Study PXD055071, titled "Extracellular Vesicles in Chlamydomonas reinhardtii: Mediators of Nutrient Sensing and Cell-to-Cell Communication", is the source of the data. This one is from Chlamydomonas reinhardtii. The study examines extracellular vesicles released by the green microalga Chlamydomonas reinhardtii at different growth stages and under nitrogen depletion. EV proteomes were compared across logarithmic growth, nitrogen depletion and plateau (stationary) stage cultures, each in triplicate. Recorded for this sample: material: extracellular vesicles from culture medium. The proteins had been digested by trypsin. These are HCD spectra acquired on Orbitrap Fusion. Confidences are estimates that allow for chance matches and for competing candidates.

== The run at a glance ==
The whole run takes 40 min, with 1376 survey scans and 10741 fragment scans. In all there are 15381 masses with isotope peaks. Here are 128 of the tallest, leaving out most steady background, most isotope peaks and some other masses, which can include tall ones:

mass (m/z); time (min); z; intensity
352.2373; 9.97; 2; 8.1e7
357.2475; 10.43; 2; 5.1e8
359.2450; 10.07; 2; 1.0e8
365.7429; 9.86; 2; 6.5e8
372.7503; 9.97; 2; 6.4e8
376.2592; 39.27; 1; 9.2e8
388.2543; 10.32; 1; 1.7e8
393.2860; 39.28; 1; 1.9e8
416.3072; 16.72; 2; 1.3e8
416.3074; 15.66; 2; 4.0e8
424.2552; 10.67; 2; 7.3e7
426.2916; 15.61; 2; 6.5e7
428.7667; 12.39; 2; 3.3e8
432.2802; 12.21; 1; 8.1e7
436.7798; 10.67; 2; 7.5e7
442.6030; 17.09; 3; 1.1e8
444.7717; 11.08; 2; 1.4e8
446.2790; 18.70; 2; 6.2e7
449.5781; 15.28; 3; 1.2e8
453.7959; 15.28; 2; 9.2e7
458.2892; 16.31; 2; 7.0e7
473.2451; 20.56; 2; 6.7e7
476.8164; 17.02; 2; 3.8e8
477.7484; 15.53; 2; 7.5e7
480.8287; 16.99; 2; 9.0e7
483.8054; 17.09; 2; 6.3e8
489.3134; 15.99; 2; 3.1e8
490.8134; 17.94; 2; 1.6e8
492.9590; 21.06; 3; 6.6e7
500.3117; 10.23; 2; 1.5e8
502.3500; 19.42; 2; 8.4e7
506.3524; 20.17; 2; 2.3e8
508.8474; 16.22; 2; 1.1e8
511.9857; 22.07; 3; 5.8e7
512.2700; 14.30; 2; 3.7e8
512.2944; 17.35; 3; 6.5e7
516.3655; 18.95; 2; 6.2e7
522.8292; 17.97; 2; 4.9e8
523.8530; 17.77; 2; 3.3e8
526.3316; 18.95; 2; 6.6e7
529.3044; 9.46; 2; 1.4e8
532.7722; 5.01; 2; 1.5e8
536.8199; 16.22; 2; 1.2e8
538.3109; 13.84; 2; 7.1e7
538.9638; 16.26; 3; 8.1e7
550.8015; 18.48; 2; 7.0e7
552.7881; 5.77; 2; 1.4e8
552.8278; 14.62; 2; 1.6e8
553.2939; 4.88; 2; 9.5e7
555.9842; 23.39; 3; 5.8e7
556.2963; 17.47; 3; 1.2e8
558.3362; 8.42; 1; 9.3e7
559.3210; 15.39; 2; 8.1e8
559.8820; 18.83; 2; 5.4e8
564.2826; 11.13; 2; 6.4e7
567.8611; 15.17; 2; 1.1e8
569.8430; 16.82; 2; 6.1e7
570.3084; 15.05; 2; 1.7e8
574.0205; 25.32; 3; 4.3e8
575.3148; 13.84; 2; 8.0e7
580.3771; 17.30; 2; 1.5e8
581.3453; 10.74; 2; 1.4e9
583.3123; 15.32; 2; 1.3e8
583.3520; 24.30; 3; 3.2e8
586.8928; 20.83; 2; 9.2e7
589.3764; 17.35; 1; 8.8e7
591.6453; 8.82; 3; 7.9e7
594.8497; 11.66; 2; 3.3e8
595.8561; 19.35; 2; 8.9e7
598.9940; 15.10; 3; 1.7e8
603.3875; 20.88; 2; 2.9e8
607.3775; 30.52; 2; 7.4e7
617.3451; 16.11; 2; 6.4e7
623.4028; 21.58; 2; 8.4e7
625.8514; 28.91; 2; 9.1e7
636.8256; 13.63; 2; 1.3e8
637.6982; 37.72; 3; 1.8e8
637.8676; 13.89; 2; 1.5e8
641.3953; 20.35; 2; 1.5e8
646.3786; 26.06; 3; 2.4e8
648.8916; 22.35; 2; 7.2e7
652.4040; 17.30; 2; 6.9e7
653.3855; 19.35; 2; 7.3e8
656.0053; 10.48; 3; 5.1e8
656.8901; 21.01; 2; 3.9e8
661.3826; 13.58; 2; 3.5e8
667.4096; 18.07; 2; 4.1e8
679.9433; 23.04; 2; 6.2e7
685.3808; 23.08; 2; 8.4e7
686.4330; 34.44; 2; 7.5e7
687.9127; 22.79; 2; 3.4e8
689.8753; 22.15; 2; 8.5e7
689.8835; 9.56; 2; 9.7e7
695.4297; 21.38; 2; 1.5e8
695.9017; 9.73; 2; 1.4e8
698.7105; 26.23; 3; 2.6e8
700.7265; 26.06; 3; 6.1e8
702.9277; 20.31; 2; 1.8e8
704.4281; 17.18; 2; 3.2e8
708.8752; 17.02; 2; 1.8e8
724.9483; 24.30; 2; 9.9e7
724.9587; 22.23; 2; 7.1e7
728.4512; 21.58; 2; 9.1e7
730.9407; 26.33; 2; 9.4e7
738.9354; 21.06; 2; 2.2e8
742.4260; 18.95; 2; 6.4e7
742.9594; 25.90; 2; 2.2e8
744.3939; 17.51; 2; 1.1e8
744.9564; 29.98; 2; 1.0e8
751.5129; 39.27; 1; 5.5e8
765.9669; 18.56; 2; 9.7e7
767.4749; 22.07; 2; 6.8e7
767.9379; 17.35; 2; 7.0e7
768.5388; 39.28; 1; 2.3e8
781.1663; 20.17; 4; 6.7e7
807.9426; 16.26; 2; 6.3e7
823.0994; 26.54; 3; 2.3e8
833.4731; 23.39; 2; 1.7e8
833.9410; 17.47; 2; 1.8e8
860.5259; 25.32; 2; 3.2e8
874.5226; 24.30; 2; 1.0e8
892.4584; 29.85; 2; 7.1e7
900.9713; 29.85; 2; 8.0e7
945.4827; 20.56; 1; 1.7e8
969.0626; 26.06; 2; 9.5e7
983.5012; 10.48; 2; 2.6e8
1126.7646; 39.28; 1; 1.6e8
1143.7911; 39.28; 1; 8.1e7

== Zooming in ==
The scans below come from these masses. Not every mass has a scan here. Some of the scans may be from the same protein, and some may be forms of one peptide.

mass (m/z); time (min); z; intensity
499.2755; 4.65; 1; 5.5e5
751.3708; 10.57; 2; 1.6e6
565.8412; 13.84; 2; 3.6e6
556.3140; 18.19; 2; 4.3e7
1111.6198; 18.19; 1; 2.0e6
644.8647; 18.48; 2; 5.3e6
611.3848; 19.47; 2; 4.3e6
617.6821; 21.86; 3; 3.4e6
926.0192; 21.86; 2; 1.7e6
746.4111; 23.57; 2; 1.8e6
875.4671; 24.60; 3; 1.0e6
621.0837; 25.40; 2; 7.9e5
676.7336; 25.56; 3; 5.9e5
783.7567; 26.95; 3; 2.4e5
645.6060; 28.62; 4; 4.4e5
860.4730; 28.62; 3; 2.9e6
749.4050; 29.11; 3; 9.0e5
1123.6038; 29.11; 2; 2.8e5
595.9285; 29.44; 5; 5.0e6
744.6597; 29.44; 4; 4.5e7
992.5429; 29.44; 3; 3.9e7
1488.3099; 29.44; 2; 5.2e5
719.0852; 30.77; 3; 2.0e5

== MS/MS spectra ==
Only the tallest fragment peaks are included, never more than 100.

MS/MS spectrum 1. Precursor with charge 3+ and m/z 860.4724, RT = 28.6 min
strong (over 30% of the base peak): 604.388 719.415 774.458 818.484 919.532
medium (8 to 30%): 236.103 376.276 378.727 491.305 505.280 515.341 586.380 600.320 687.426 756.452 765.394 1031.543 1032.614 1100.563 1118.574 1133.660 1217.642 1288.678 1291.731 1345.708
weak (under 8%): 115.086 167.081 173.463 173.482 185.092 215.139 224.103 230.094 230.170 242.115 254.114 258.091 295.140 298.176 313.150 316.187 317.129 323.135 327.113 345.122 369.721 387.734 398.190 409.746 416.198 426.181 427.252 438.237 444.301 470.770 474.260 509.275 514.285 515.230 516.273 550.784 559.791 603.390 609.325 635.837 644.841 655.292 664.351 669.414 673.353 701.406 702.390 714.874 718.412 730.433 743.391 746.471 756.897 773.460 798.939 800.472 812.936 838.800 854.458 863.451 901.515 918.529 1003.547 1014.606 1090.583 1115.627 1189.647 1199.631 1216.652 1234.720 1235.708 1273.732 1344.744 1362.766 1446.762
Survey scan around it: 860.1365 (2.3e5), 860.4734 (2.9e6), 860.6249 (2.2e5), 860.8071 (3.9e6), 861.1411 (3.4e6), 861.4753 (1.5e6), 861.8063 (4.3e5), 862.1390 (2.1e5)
Peak identities:
719.415	y4
774.458	b6
919.532	y6
818.484	y5
604.388	y3
376.276	y1
687.426	b5
491.305	y2
756.452	b6-H2O
1032.614	y7
1217.642	b10
1288.678	b11
1118.574	b9
586.380	b4
1100.563	b9-H2O
1291.731	y10
1031.543	b8
1133.660	y8
1345.708	b12
515.341	b3
1362.766	y11
1199.631	b10-H2O
327.113	int(SPC(+57.02)-H2O)
258.091	int(PC(+57.02))
230.170	cleaved tag
345.122	int(SPC(+57.02))
702.390	y4-NH3
1273.732	y10-H2O
444.301	b2
185.092	int(SP)
901.515	y6-H2O
669.414	b5-H2O
1234.720	y9
1189.647	a10
701.406	y4-H2O
1014.606	y7-H2O
298.176	int(TTL-H2O)
215.139	int(TL)
1003.547	a8
515.230	int(PC(+57.02)SVA)
1446.762	b13
800.472	y5-H2O
316.187	int(TTL)
167.081	int(SP-H2O)
409.746	y5++
1090.583	a9
First choice: (+229.16)-TLAATSPC(+57.02)SVAGTTLTVN(+0.98)LDK(+229.16)
Certainty: 0.99

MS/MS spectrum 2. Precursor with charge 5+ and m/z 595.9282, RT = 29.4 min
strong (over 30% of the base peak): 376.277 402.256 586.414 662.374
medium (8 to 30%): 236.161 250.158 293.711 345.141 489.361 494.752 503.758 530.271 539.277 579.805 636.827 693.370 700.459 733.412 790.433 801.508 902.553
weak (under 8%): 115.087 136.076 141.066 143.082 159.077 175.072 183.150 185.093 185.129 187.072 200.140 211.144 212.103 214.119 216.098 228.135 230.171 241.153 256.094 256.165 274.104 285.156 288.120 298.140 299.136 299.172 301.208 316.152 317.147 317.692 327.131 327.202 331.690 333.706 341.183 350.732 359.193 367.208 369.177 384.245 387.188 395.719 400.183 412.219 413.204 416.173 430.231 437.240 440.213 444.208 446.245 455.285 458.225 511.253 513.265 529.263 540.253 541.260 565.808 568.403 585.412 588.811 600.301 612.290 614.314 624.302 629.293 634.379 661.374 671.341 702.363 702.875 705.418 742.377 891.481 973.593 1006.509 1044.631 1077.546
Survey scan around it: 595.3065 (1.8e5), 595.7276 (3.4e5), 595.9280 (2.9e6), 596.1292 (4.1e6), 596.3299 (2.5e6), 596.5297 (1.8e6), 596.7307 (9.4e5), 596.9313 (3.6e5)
Peak identities:
586.414	y3
662.374	b4
376.277	y1
402.256	b2
733.412	b5
293.711	y3++
489.361	y2
700.459	y4
345.141	int(AGTD)
790.433	b6
801.508	y5
902.553	y6
634.379	a4
256.094	int(GTD-H2O)
973.593	y7
274.104	int(GTD)
230.171	cleaved tag
387.188	int(TDAV)
214.119	int(VN)
1077.546	b9
200.140	int(NI-CO)
384.245	b2-H2O
1006.509	b8
228.135	int(NI)
183.150	int(PL-CO)
143.082	int(AA)
301.208	b1
298.140	int(N(+0.98)SL-H2O)
185.129	int(IA)
1044.631	y8
299.172	int(NIA)
705.418	a5
136.076	immonium Y
350.732	y4++
285.156	int(AVN)
316.152	int(N(+0.98)SL)
400.183	int(DAVN)
216.098	int(TN)
288.120	int(TDA)
115.087	int(AA-CO)
159.077	int(GT)
568.403	y3-H2O
141.066	int(GT-H2O)
187.072	int(DA)
211.144	int(PL)
256.165	int(IAA)
317.147	int(TTN)
299.136	int(TTN-H2O)
891.481	b7
212.103	int(NP)
327.202	int(VNI)
First choice: (+229.16)-ATPYAGTDAVNIAAAN(+0.98)SLAATTNPLK(+229.16)
Certainty: 0.45
Other contenders: (+229.16)-ATPYAGTDAVN(+0.98)IAAANSLAATTNPLK(+229.16), probability 0.45

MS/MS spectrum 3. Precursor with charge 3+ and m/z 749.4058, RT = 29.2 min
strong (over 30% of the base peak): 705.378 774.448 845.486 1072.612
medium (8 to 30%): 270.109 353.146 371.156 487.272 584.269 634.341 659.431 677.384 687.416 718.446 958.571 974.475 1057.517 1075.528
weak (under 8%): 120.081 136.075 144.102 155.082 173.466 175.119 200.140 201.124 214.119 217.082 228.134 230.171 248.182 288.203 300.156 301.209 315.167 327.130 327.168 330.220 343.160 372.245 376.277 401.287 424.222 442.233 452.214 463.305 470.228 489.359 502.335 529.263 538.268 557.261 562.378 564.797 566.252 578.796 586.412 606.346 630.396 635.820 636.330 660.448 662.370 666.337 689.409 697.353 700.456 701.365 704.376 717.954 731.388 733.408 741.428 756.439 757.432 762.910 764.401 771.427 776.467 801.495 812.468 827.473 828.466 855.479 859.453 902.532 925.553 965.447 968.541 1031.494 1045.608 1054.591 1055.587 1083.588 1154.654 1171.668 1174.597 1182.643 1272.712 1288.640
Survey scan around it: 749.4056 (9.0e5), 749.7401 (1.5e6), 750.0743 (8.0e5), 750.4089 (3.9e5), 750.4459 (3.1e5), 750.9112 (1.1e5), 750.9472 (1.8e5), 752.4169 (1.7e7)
Peak identities:
705.378	b5
845.486	y8
1072.612	y10
774.448	y7
634.341	b4
270.109	int(PGD)
487.272	b3
687.416	y6
958.571	y9
1057.517	b9-H2O
974.475	b8
1075.528	b9
371.156	int(PGDT)
584.269	int(PGDTVN)
677.384	a5
175.119	y1
1288.640	b11
1055.587	y10-NH3
200.140	int(NI-CO)
1174.597	b10
859.453	b7
827.473	y8-H2O
230.171	cleaved tag
228.134	int(NI)
502.335	y4
288.203	y2
470.228	int(PGDTV)
828.466	y8-NH3
630.396	y5
214.119	int(VN)
606.346	a4
155.082	int(PG)
372.245	b2
315.167	int(TVN)
762.910	y15-NH3++
201.124	int(TV)
1154.654	y11-NH3
401.287	y3
217.082	int(DT)
756.439	y7-H2O
301.209	b1
120.081	immonium F
First choice: (+229.16)-AADFAPGDTVNIASGQTLLR
Certainty: 0.99

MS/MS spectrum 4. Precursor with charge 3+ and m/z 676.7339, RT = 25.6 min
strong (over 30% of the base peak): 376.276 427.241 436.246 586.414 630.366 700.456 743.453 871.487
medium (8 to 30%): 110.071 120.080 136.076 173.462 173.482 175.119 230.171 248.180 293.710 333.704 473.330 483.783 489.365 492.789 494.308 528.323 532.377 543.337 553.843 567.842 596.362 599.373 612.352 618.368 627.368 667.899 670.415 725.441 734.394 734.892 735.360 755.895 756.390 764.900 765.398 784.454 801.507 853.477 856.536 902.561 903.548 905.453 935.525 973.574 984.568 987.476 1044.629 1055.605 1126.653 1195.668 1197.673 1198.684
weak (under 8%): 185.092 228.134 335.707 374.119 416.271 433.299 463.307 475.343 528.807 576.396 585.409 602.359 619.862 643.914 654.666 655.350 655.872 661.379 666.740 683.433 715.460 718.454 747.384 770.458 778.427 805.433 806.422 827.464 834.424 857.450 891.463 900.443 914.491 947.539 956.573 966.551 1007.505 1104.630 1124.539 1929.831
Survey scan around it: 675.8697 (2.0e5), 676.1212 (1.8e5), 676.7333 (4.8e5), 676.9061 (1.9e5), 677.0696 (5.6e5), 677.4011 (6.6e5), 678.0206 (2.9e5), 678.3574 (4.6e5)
Peak identities:
586.414	y3
376.276	y1
871.487	b7
700.456	y4
853.477	b7-H2O
599.373	b4
230.171	cleaved tag
670.415	b5
489.365	y2
801.507	y5
1055.605	b9
902.561	y6
984.568	b8
784.454	b6
293.710	y3++
1044.629	y8
1126.653	b10
956.573	y7-NH3
966.551	b8-H2O
683.433	y4-NH3
First choice: (+229.16)-NIAAANSLAATTNPLK(+229.16)
Certainty: 0.99

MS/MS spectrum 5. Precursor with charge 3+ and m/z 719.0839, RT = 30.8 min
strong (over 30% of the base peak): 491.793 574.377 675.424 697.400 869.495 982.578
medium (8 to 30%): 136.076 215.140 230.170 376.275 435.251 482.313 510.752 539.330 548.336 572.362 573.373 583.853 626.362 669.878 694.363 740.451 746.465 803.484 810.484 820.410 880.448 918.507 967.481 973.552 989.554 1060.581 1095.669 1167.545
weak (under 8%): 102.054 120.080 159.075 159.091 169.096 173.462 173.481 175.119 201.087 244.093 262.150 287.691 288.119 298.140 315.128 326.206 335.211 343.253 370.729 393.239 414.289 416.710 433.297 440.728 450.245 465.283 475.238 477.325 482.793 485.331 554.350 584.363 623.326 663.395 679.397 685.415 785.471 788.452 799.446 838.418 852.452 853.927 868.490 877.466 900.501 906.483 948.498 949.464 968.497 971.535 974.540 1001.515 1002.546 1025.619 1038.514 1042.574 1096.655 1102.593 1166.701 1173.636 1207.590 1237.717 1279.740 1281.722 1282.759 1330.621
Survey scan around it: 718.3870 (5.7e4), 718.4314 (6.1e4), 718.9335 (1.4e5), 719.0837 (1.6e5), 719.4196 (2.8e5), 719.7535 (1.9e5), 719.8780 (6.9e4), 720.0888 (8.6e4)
Peak identities:
869.495	b7
574.377	y3
982.578	b8
675.424	y4
572.362	b4
803.484	y6
376.275	y1
918.507	y7
740.451	b6
989.554	y8
230.170	cleaved tag
1095.669	b9
746.465	y5
1060.581	y9
298.140	int(PAE)
477.325	y2
485.331	b3
1042.574	y9-H2O
900.501	y7-H2O
1166.701	b10
287.691	y3++
971.535	y8-H2O
785.471	y6-H2O
102.054	immonium E
554.350	b4-H2O
1237.717	b11
159.075	int(AS)
201.087	int(AE)
244.093	int(ADG)
343.253	b1
169.096	int(PA)
414.289	b2
393.239	y6-H2O++
315.128	int(AADG)
First choice: (+229.16)-LAASPAEILAADGATPTK(+229.16)
Certainty: 0.99

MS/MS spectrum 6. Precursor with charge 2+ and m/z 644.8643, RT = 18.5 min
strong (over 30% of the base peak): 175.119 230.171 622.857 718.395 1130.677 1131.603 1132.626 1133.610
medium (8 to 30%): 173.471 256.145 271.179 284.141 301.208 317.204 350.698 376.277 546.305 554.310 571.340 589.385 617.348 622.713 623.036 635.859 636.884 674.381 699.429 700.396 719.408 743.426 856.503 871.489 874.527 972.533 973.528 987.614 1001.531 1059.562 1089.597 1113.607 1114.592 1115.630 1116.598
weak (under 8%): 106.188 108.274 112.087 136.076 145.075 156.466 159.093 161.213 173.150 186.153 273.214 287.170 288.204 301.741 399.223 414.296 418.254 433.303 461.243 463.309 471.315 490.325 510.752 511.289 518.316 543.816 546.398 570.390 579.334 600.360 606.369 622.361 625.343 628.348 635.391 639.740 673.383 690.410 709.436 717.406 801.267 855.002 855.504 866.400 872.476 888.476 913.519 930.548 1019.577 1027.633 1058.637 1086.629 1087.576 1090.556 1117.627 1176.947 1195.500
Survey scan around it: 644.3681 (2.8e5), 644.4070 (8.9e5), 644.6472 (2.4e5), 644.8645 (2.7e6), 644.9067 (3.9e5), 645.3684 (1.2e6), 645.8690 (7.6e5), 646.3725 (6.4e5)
Peak identities:
718.395	b5
230.171	cleaved tag
175.119	y1
1001.531	b7
617.348	b4
635.859	precursor-H2O++
973.528	y8 M+1
972.533	y8
554.310	y4-NH3
546.305	b3
317.204	b1
571.340	y4
871.489	y7
700.396	b5-H2O
743.426	y6
271.179	y2-NH3
418.254	b2
518.316	a3
288.204	y2
112.087	immonium R-NH3
159.093	immonium W
First choice: (+229.16)-STQATPWLR
Certainty: 0.99

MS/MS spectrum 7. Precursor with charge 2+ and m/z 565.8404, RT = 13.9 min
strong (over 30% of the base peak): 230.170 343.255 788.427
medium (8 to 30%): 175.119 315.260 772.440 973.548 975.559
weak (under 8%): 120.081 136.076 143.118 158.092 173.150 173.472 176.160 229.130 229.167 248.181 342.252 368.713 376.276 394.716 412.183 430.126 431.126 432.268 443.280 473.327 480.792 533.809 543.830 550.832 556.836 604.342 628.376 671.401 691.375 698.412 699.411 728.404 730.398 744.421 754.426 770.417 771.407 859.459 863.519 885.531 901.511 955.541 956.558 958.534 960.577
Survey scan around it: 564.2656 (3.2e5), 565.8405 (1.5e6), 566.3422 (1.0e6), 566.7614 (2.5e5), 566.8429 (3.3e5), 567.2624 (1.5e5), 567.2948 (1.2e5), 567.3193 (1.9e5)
Peak identities:
788.427	y8
343.255	b1
230.170	cleaved tag
315.260	a1
175.119	y1
772.440	b6
885.531	b7
956.558	b8
771.407	y8-NH3
770.417	y8-H2O
556.836	precursor-H2O++
691.375	y7
754.426	b6-H2O
158.092	y1-NH3
671.401	b5
229.130	y2-NH3
604.342	y6
394.716	y8++
First choice: (+229.16)-IPSGSTIAR
Certainty: 0.99

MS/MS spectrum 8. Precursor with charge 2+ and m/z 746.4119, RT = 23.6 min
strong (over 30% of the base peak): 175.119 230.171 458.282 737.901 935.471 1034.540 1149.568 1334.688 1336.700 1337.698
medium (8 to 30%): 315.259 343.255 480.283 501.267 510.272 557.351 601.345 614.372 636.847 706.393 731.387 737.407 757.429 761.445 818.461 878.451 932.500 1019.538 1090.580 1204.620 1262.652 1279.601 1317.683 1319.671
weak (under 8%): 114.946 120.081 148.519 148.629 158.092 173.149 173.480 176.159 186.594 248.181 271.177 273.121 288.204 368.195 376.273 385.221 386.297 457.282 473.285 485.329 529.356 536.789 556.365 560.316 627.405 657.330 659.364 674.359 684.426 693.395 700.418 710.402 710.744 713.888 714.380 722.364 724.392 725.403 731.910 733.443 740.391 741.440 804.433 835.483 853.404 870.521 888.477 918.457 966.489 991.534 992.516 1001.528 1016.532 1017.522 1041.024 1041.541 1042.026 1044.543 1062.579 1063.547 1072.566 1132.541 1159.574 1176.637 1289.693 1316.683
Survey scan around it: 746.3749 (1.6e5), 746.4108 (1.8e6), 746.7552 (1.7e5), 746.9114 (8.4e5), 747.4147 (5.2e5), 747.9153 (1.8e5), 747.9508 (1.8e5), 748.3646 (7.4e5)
Peak identities:
1034.540	y10
458.282	b2
1149.568	y11
230.171	cleaved tag
935.471	y9
737.901	precursor-NH3++
175.119	y1
343.255	b1
1204.620	b10
557.351	b3
315.259	a1
737.407	precursor-H2O++
761.445	b5
614.372	b4
932.500	b7
731.387	y7
1019.538	b8
818.461	b6
1090.580	b9
878.451	y8
733.443	a5
1132.541	y11-NH3
271.177	y2-NH3
385.221	y3-NH3
529.356	a3
158.092	y1-NH3
1001.528	b8-H2O
473.285	y4
657.330	y6-NH3
288.204	y2
120.081	immonium F
560.316	y5
1062.579	a9
1017.522	y10-NH3
273.121	int(NSA)
1072.566	b9-H2O
674.359	y6
1016.532	y10-H2O
First choice: (+229.16)-IDVGFGNSANLR
Certainty: 0.99

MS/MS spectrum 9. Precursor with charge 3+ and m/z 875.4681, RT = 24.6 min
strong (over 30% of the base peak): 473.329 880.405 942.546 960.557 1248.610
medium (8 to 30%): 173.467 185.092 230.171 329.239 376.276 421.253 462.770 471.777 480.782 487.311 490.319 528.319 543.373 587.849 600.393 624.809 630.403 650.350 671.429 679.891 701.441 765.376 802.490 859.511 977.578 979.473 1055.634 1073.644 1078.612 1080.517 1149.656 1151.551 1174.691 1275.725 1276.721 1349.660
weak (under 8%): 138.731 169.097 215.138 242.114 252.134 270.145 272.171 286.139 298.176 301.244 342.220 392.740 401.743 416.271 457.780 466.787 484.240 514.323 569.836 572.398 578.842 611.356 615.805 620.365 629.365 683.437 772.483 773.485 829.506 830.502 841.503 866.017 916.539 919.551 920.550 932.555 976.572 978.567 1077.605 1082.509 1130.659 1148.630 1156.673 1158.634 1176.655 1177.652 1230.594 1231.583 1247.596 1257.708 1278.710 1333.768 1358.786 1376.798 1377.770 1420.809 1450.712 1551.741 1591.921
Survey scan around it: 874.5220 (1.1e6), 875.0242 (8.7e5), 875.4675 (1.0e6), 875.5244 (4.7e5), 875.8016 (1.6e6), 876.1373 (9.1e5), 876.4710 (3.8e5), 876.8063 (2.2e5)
Peak identities:
1248.610	y9
960.557	b8
942.546	b8-H2O
880.405	y5
701.441	b5
765.376	y4
650.350	y3
859.511	b7
1080.517	y7
802.490	b6
230.171	cleaved tag
624.809	y9++
979.473	y6
1073.644	b9
376.276	y1
1174.691	b10
630.403	b4
1151.551	y8
329.239	b1
1055.634	b9-H2O
1349.660	y10
543.373	b3
490.319	y2
1275.725	b11
1231.583	y9-NH3
1230.594	y9-H2O
270.145	int(TPA)
252.134	int(TPA-H2O)
1358.786	b12-H2O
1376.798	b12
169.097	int(PA)
301.244	a1
1156.673	b10-H2O
615.805	y9-H2O++
1450.712	y11
683.437	b5-H2O
215.138	int(TL)
1551.741	y12
841.503	b7-H2O
484.240	int(PATVD)
First choice: (+229.16)-VTLSATGTITTTPATVDDC(+57.02)NK(+229.16)
Certainty: 0.99
Probably co-isolated: (+229.16)-VSALATGPSYVPK(+229.16) (2+, m/z 874.52): b2 416.271, y2 473.329, b3 487.311, y3 572.398, b4 600.393, b5 671.429, y6 919.551, y7 976.572, b10 1176.655

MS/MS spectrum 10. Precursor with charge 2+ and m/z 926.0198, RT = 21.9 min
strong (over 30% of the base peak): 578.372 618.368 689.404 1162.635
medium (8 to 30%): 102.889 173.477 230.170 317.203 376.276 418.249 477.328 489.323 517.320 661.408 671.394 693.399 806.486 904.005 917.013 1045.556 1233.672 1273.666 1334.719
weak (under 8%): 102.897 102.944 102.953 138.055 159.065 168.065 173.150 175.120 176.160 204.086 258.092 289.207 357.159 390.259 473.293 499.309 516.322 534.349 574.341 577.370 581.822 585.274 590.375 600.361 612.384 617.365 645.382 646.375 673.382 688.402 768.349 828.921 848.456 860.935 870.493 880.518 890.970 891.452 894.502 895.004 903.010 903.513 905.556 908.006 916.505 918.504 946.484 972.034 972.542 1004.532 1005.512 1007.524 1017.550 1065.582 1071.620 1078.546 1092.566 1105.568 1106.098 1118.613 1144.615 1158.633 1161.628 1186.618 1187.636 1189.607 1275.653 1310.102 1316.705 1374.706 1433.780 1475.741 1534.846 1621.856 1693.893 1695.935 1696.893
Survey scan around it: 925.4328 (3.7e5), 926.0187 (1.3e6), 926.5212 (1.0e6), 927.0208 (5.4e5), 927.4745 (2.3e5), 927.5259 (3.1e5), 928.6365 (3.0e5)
Peak identities:
1162.635	y8
689.404	b5
578.372	y3
618.368	b4
230.170	cleaved tag
517.320	b3
1334.719	y10
1233.672	y9
917.013	precursor-H2O++
1273.666	b10
418.249	b2
671.394	b5-H2O
806.486	y5
693.399	y4
376.276	y1
317.203	b1
661.408	a5
489.323	a3
1045.556	b8
477.328	y2
905.556	y6
1158.633	b9
946.484	b7
1433.780	y11
600.361	b4-H2O
1065.582	y7
1534.846	y12
499.309	b3-H2O
581.822	y8++
590.375	a4
585.274	int(PC(+57.02)VLD)
1144.615	y8-H2O
357.159	int(PC(+57.02)V)
1374.706	b11
289.207	a1
258.092	int(PC(+57.02))
390.259	a2
1316.705	y10-H2O
First choice: (+229.16)-STVTAPC(+57.02)VLDTTK(+229.16)
Certainty: 0.99

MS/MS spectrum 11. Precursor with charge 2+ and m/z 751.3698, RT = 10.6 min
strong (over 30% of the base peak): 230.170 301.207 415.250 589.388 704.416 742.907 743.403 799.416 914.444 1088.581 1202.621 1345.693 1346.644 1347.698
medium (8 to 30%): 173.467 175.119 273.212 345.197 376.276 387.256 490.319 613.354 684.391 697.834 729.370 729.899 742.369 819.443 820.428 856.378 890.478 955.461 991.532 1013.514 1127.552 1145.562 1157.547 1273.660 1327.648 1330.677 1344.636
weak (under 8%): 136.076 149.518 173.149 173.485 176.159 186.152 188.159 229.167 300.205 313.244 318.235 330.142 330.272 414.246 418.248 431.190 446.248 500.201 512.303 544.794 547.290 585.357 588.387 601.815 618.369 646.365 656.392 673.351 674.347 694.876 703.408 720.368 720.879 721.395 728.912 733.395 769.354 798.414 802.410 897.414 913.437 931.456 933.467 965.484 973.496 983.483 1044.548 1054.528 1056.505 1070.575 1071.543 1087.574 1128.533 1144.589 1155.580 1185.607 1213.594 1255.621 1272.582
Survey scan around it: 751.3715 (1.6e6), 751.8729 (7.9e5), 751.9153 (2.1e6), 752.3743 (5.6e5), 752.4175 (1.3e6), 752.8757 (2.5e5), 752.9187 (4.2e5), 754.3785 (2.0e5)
Peak identities:
230.170	cleaved tag
1327.648	b11
742.369	precursor-H2O++
175.119	y1
1157.547	y11
856.378	y8
345.197	b1
820.428	b6
955.461	y9
802.410	b6-H2O
733.395	b5
1054.528	b8
547.290	b3
1056.505	y10
983.483	b7
646.365	b4
965.484	b7-H2O
769.354	y7
431.190	y4-NH3
446.248	b2
136.076	immonium Y
1155.580	b9
330.142	y3-NH3
618.369	a4
418.248	a2
First choice: (+229.16)-DTTVSSYATGDR
Certainty: 0.90

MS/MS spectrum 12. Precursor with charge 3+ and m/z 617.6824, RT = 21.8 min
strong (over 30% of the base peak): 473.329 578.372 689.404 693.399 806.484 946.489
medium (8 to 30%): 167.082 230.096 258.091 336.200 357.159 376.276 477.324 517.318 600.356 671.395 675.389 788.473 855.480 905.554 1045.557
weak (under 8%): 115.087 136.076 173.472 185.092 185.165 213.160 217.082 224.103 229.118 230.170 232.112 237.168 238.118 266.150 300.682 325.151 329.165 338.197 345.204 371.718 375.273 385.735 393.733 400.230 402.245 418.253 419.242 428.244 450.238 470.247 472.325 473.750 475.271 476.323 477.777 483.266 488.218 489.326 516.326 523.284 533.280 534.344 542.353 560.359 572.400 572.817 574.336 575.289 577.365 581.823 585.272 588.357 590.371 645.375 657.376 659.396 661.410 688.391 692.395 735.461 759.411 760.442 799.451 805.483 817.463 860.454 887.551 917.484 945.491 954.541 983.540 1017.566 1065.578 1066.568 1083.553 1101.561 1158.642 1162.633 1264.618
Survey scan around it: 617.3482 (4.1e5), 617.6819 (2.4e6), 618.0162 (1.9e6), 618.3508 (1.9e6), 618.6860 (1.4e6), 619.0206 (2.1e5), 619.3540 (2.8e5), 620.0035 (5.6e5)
The same neutral mass as scan 10, in a different charge state and at about the same time. The peaks in common include scan 10's y2, y3, y4, y5, y6, y7, y8 and y8++.
Peak identities:
689.404	b5
693.399	y4
578.372	y3
806.484	y5
946.489	b7
376.276	y1
477.324	y2
258.091	int(PC(+57.02))
671.395	b5-H2O
1045.557	b8
675.389	y4-H2O
517.318	b3
788.473	y5-H2O
905.554	y6
357.159	int(PC(+57.02)V)
600.356	b4-H2O
230.096	int(PC(+57.02)-CO)
585.272	int(PC(+57.02)VLD)
661.410	a5
230.170	cleaved tag
581.823	y8++
759.411	y12-NH3++
1017.566	a8
418.253	b2
1065.578	y7
470.247	int(PC(+57.02)VL)
560.359	y3-H2O
338.197	y4-H2O++
229.118	int(LD)
489.326	a3
1162.633	y8
1158.642	b9
217.082	int(DT)
572.817	y8-H2O++
185.165	int(VL-CO)
488.218	int(C(+57.02)VLD)
213.160	int(VL)
First choice: (+229.16)-STVTAPC(+57.02)VLDTTK(+229.16)
Certainty: 0.99

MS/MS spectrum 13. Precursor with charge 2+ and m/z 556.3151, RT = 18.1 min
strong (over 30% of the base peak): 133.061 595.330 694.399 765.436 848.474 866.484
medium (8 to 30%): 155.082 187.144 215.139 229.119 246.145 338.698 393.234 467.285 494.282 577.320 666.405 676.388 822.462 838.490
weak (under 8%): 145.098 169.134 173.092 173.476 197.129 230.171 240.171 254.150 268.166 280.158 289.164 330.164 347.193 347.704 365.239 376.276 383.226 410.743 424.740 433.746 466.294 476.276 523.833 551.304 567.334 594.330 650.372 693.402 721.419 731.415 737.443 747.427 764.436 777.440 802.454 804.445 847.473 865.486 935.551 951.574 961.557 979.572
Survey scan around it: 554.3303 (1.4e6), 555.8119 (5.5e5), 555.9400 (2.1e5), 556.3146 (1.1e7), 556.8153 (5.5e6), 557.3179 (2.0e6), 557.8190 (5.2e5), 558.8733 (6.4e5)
Peak identities:
765.436	b5
848.474	b6-H2O
694.399	b4
866.484	b6
595.330	b3
133.061	y1
577.320	b3-H2O
246.145	y2
187.144	int(TL-CO)
666.405	a4
676.388	b4-H2O
494.282	b2
838.490	a6
393.234	b1
215.139	int(TL)
229.119	y2-NH3
155.082	int(AT-H2O)
961.557	b7-H2O
230.171	cleaved tag
737.443	a5
567.334	a3
173.092	int(AT)
979.572	b7
365.239	a1
951.574	a7
347.193	y3
330.164	y3-NH3
145.098	int(AT-CO)
476.276	b2-H2O
747.427	b5-H2O
197.129	int(TL-H2O)
First choice: (+229.16)-YTTVATLN
Certainty: 0.99

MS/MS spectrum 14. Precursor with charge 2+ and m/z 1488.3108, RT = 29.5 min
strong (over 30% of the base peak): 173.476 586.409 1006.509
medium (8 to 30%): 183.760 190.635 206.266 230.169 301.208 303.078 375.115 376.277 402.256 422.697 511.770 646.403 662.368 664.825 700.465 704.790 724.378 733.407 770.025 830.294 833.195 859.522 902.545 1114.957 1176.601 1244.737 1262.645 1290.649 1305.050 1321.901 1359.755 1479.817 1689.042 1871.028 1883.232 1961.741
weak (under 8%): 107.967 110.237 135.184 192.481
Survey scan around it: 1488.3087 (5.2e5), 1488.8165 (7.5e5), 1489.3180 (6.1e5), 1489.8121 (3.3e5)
Relative to scan 4, this peptide measures about 947.43 Da heavier. Recurring here: scan 4's y1, y3, y4 and y6.
Peak identities:
586.409	y3
1006.509	b8
402.256	b2
1244.737	y10
1359.755	y11
1290.649	b11
301.208	b1
230.169	cleaved tag
733.407	b5
662.368	b4
376.277	y1
1479.817	precursor-NH3++
700.465	y4
1176.601	b10
902.545	y6
First choice: (+229.16)-ATPYAGTDAVNIAAAN(+0.98)SLAATTNPLK(+229.16)
Certainty: 0.90

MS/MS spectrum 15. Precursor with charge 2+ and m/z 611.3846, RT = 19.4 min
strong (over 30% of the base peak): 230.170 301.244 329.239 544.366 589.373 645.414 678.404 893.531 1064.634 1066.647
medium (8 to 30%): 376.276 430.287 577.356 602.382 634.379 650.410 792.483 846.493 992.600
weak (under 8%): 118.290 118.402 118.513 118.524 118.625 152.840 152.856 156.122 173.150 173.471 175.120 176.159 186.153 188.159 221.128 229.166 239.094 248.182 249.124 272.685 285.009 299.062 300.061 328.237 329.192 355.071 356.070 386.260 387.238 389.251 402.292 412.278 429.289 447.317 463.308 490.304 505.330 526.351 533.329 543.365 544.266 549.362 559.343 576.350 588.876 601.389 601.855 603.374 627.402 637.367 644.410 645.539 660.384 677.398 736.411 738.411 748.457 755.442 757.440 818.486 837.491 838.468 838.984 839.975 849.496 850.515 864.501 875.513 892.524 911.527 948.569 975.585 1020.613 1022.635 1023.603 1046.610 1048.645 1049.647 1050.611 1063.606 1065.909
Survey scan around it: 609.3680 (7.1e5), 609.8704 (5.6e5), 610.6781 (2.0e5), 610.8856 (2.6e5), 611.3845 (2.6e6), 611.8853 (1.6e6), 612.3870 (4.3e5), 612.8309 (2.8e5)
Peak identities:
544.366	y3
893.531	y6
230.170	cleaved tag
678.404	b4
329.239	b1
645.414	y4
301.244	a1
577.356	b3
792.483	y5
430.287	b2
376.276	y1
602.382	precursor-H2O++
846.493	b6
650.410	a4
549.362	a3
559.343	b3-H2O
447.317	y2
402.292	a2
875.513	y6-H2O
627.402	y4-H2O
757.440	b5-H2O
249.124	int(TF)
221.128	int(TF-CO)
412.278	b2-H2O
First choice: (+229.16)-VTFTPAK(+229.16)
Certainty: 0.99

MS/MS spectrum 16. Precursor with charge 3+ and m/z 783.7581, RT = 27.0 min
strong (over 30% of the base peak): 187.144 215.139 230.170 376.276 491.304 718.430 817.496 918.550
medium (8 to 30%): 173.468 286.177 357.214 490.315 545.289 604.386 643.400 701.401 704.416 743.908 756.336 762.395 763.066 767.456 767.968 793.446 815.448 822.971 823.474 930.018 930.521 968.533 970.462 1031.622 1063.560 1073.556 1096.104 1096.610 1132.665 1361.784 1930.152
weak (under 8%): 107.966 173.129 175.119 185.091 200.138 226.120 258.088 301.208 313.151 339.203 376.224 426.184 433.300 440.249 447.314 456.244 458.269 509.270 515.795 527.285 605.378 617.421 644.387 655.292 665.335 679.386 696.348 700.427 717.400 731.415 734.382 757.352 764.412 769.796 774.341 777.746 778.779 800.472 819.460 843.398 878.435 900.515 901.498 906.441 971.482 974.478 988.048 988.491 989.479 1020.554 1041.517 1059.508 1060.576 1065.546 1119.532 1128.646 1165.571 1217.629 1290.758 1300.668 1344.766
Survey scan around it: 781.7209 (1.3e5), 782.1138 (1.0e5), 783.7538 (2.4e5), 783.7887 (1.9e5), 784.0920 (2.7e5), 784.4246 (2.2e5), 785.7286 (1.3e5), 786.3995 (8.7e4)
Compared with scan 1, this peptide measures about 230.14 Da lighter. The peaks in common include scan 1's y1, y2 and y3.
Peak identities:
718.430	y4
491.304	y2
376.276	y1
918.550	y6
230.170	cleaved tag
817.496	y5
187.144	a2
215.139	b2
604.386	y3
286.177	b3
970.462	b10-H2O
701.401	y4-NH3
1132.665	y8
1361.784	y11
1031.622	y7
545.289	b6
357.214	b4
1344.766	y11-NH3
988.491	b10
777.746	precursor-H2O+++
1290.758	y10
185.091	int(SP)
527.285	b6-H2O
339.203	b4-H2O
1059.508	b11
440.249	b5-H2O
458.269	b5
1041.517	b11-H2O
700.427	y4-H2O
800.472	y5-NH3
First choice: TLAATSPC(+57.02)SVAGTTLTVNLDK(+229.16)
Certainty: 0.99

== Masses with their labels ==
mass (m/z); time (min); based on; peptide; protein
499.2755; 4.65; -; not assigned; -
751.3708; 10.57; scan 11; (+229.16)-DTTVSSYATGDR; Uncharacterized protein (A0A2K3DCH9)
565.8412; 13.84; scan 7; (+229.16)-IPSGSTIAR; Uncharacterized protein (A0A2K3DCH9)
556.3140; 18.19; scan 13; (+229.16)-YTTVATLN; Uncharacterized protein (A0A2K3DCH9)
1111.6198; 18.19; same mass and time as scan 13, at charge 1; (+229.16)-YTTVATLN; Uncharacterized protein (A0A2K3DCH9)
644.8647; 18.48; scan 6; (+229.16)-STQATPWLR; Uncharacterized protein (A0A2K3DCH9)
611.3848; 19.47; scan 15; (+229.16)-VTFTPAK(+229.16); Uncharacterized protein (A0A2K3DCH9)
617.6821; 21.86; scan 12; (+229.16)-STVTAPC(+57.02)VLDTTK(+229.16); Uncharacterized protein (A0A2K3DCH9)
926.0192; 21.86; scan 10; (+229.16)-STVTAPC(+57.02)VLDTTK(+229.16); Uncharacterized protein (A0A2K3DCH9)
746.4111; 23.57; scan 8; (+229.16)-IDVGFGNSANLR; Uncharacterized protein (A0A2K3DCH9)
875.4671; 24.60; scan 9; (+229.16)-VTLSATGTITTTPATVDDC(+57.02)NK(+229.16); Uncharacterized protein (A0A2K3DCH9)
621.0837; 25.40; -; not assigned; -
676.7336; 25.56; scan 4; (+229.16)-NIAAANSLAATTNPLK(+229.16); Uncharacterized protein (A0A2K3DCH9)
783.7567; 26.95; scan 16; TLAATSPC(+57.02)SVAGTTLTVNLDK(+229.16); Uncharacterized protein (A0A2K3DCH9)
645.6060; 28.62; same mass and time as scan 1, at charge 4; (+229.16)-TLAATSPC(+57.02)SVAGTTLTVN(+0.98)LDK(+229.16); Uncharacterized protein (A0A2K3DCH9)
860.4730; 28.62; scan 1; (+229.16)-TLAATSPC(+57.02)SVAGTTLTVN(+0.98)LDK(+229.16); Uncharacterized protein (A0A2K3DCH9)
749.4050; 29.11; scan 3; (+229.16)-AADFAPGDTVNIASGQTLLR; Uncharacterized protein (A0A2K3DCH9)
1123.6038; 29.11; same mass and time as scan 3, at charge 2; (+229.16)-AADFAPGDTVNIASGQTLLR; Uncharacterized protein (A0A2K3DCH9)
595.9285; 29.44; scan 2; (+229.16)-ATPYAGTDAVNIAAAN(+0.98)SLAATTNPLK(+229.16) (uncertain); Uncharacterized protein (A0A2K3DCH9)
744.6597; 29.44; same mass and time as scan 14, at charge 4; (+229.16)-ATPYAGTDAVNIAAAN(+0.98)SLAATTNPLK(+229.16); Uncharacterized protein (A0A2K3DCH9)
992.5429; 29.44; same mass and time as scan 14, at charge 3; (+229.16)-ATPYAGTDAVNIAAAN(+0.98)SLAATTNPLK(+229.16); Uncharacterized protein (A0A2K3DCH9)
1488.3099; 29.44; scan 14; (+229.16)-ATPYAGTDAVNIAAAN(+0.98)SLAATTNPLK(+229.16); Uncharacterized protein (A0A2K3DCH9)
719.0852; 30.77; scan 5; (+229.16)-LAASPAEILAADGATPTK(+229.16); Uncharacterized protein (A0A2K3DCH9)

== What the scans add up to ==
- Scans 1, 2, 3, 4, 5, 6, 7, 8, 9, 10, 11, 12, 13, 14, 15 and 16: 13 peptides of Uncharacterized protein (CHLRE_09g392867v5, A0A2K3DCH9). These scans cover residues 2798-2817, 2872-2889, 2899-2907, 2933-2956, 2971-2978, 3005-3025, 3027-3080, 3144-3156 and 3177-3185 of its 4389 residues.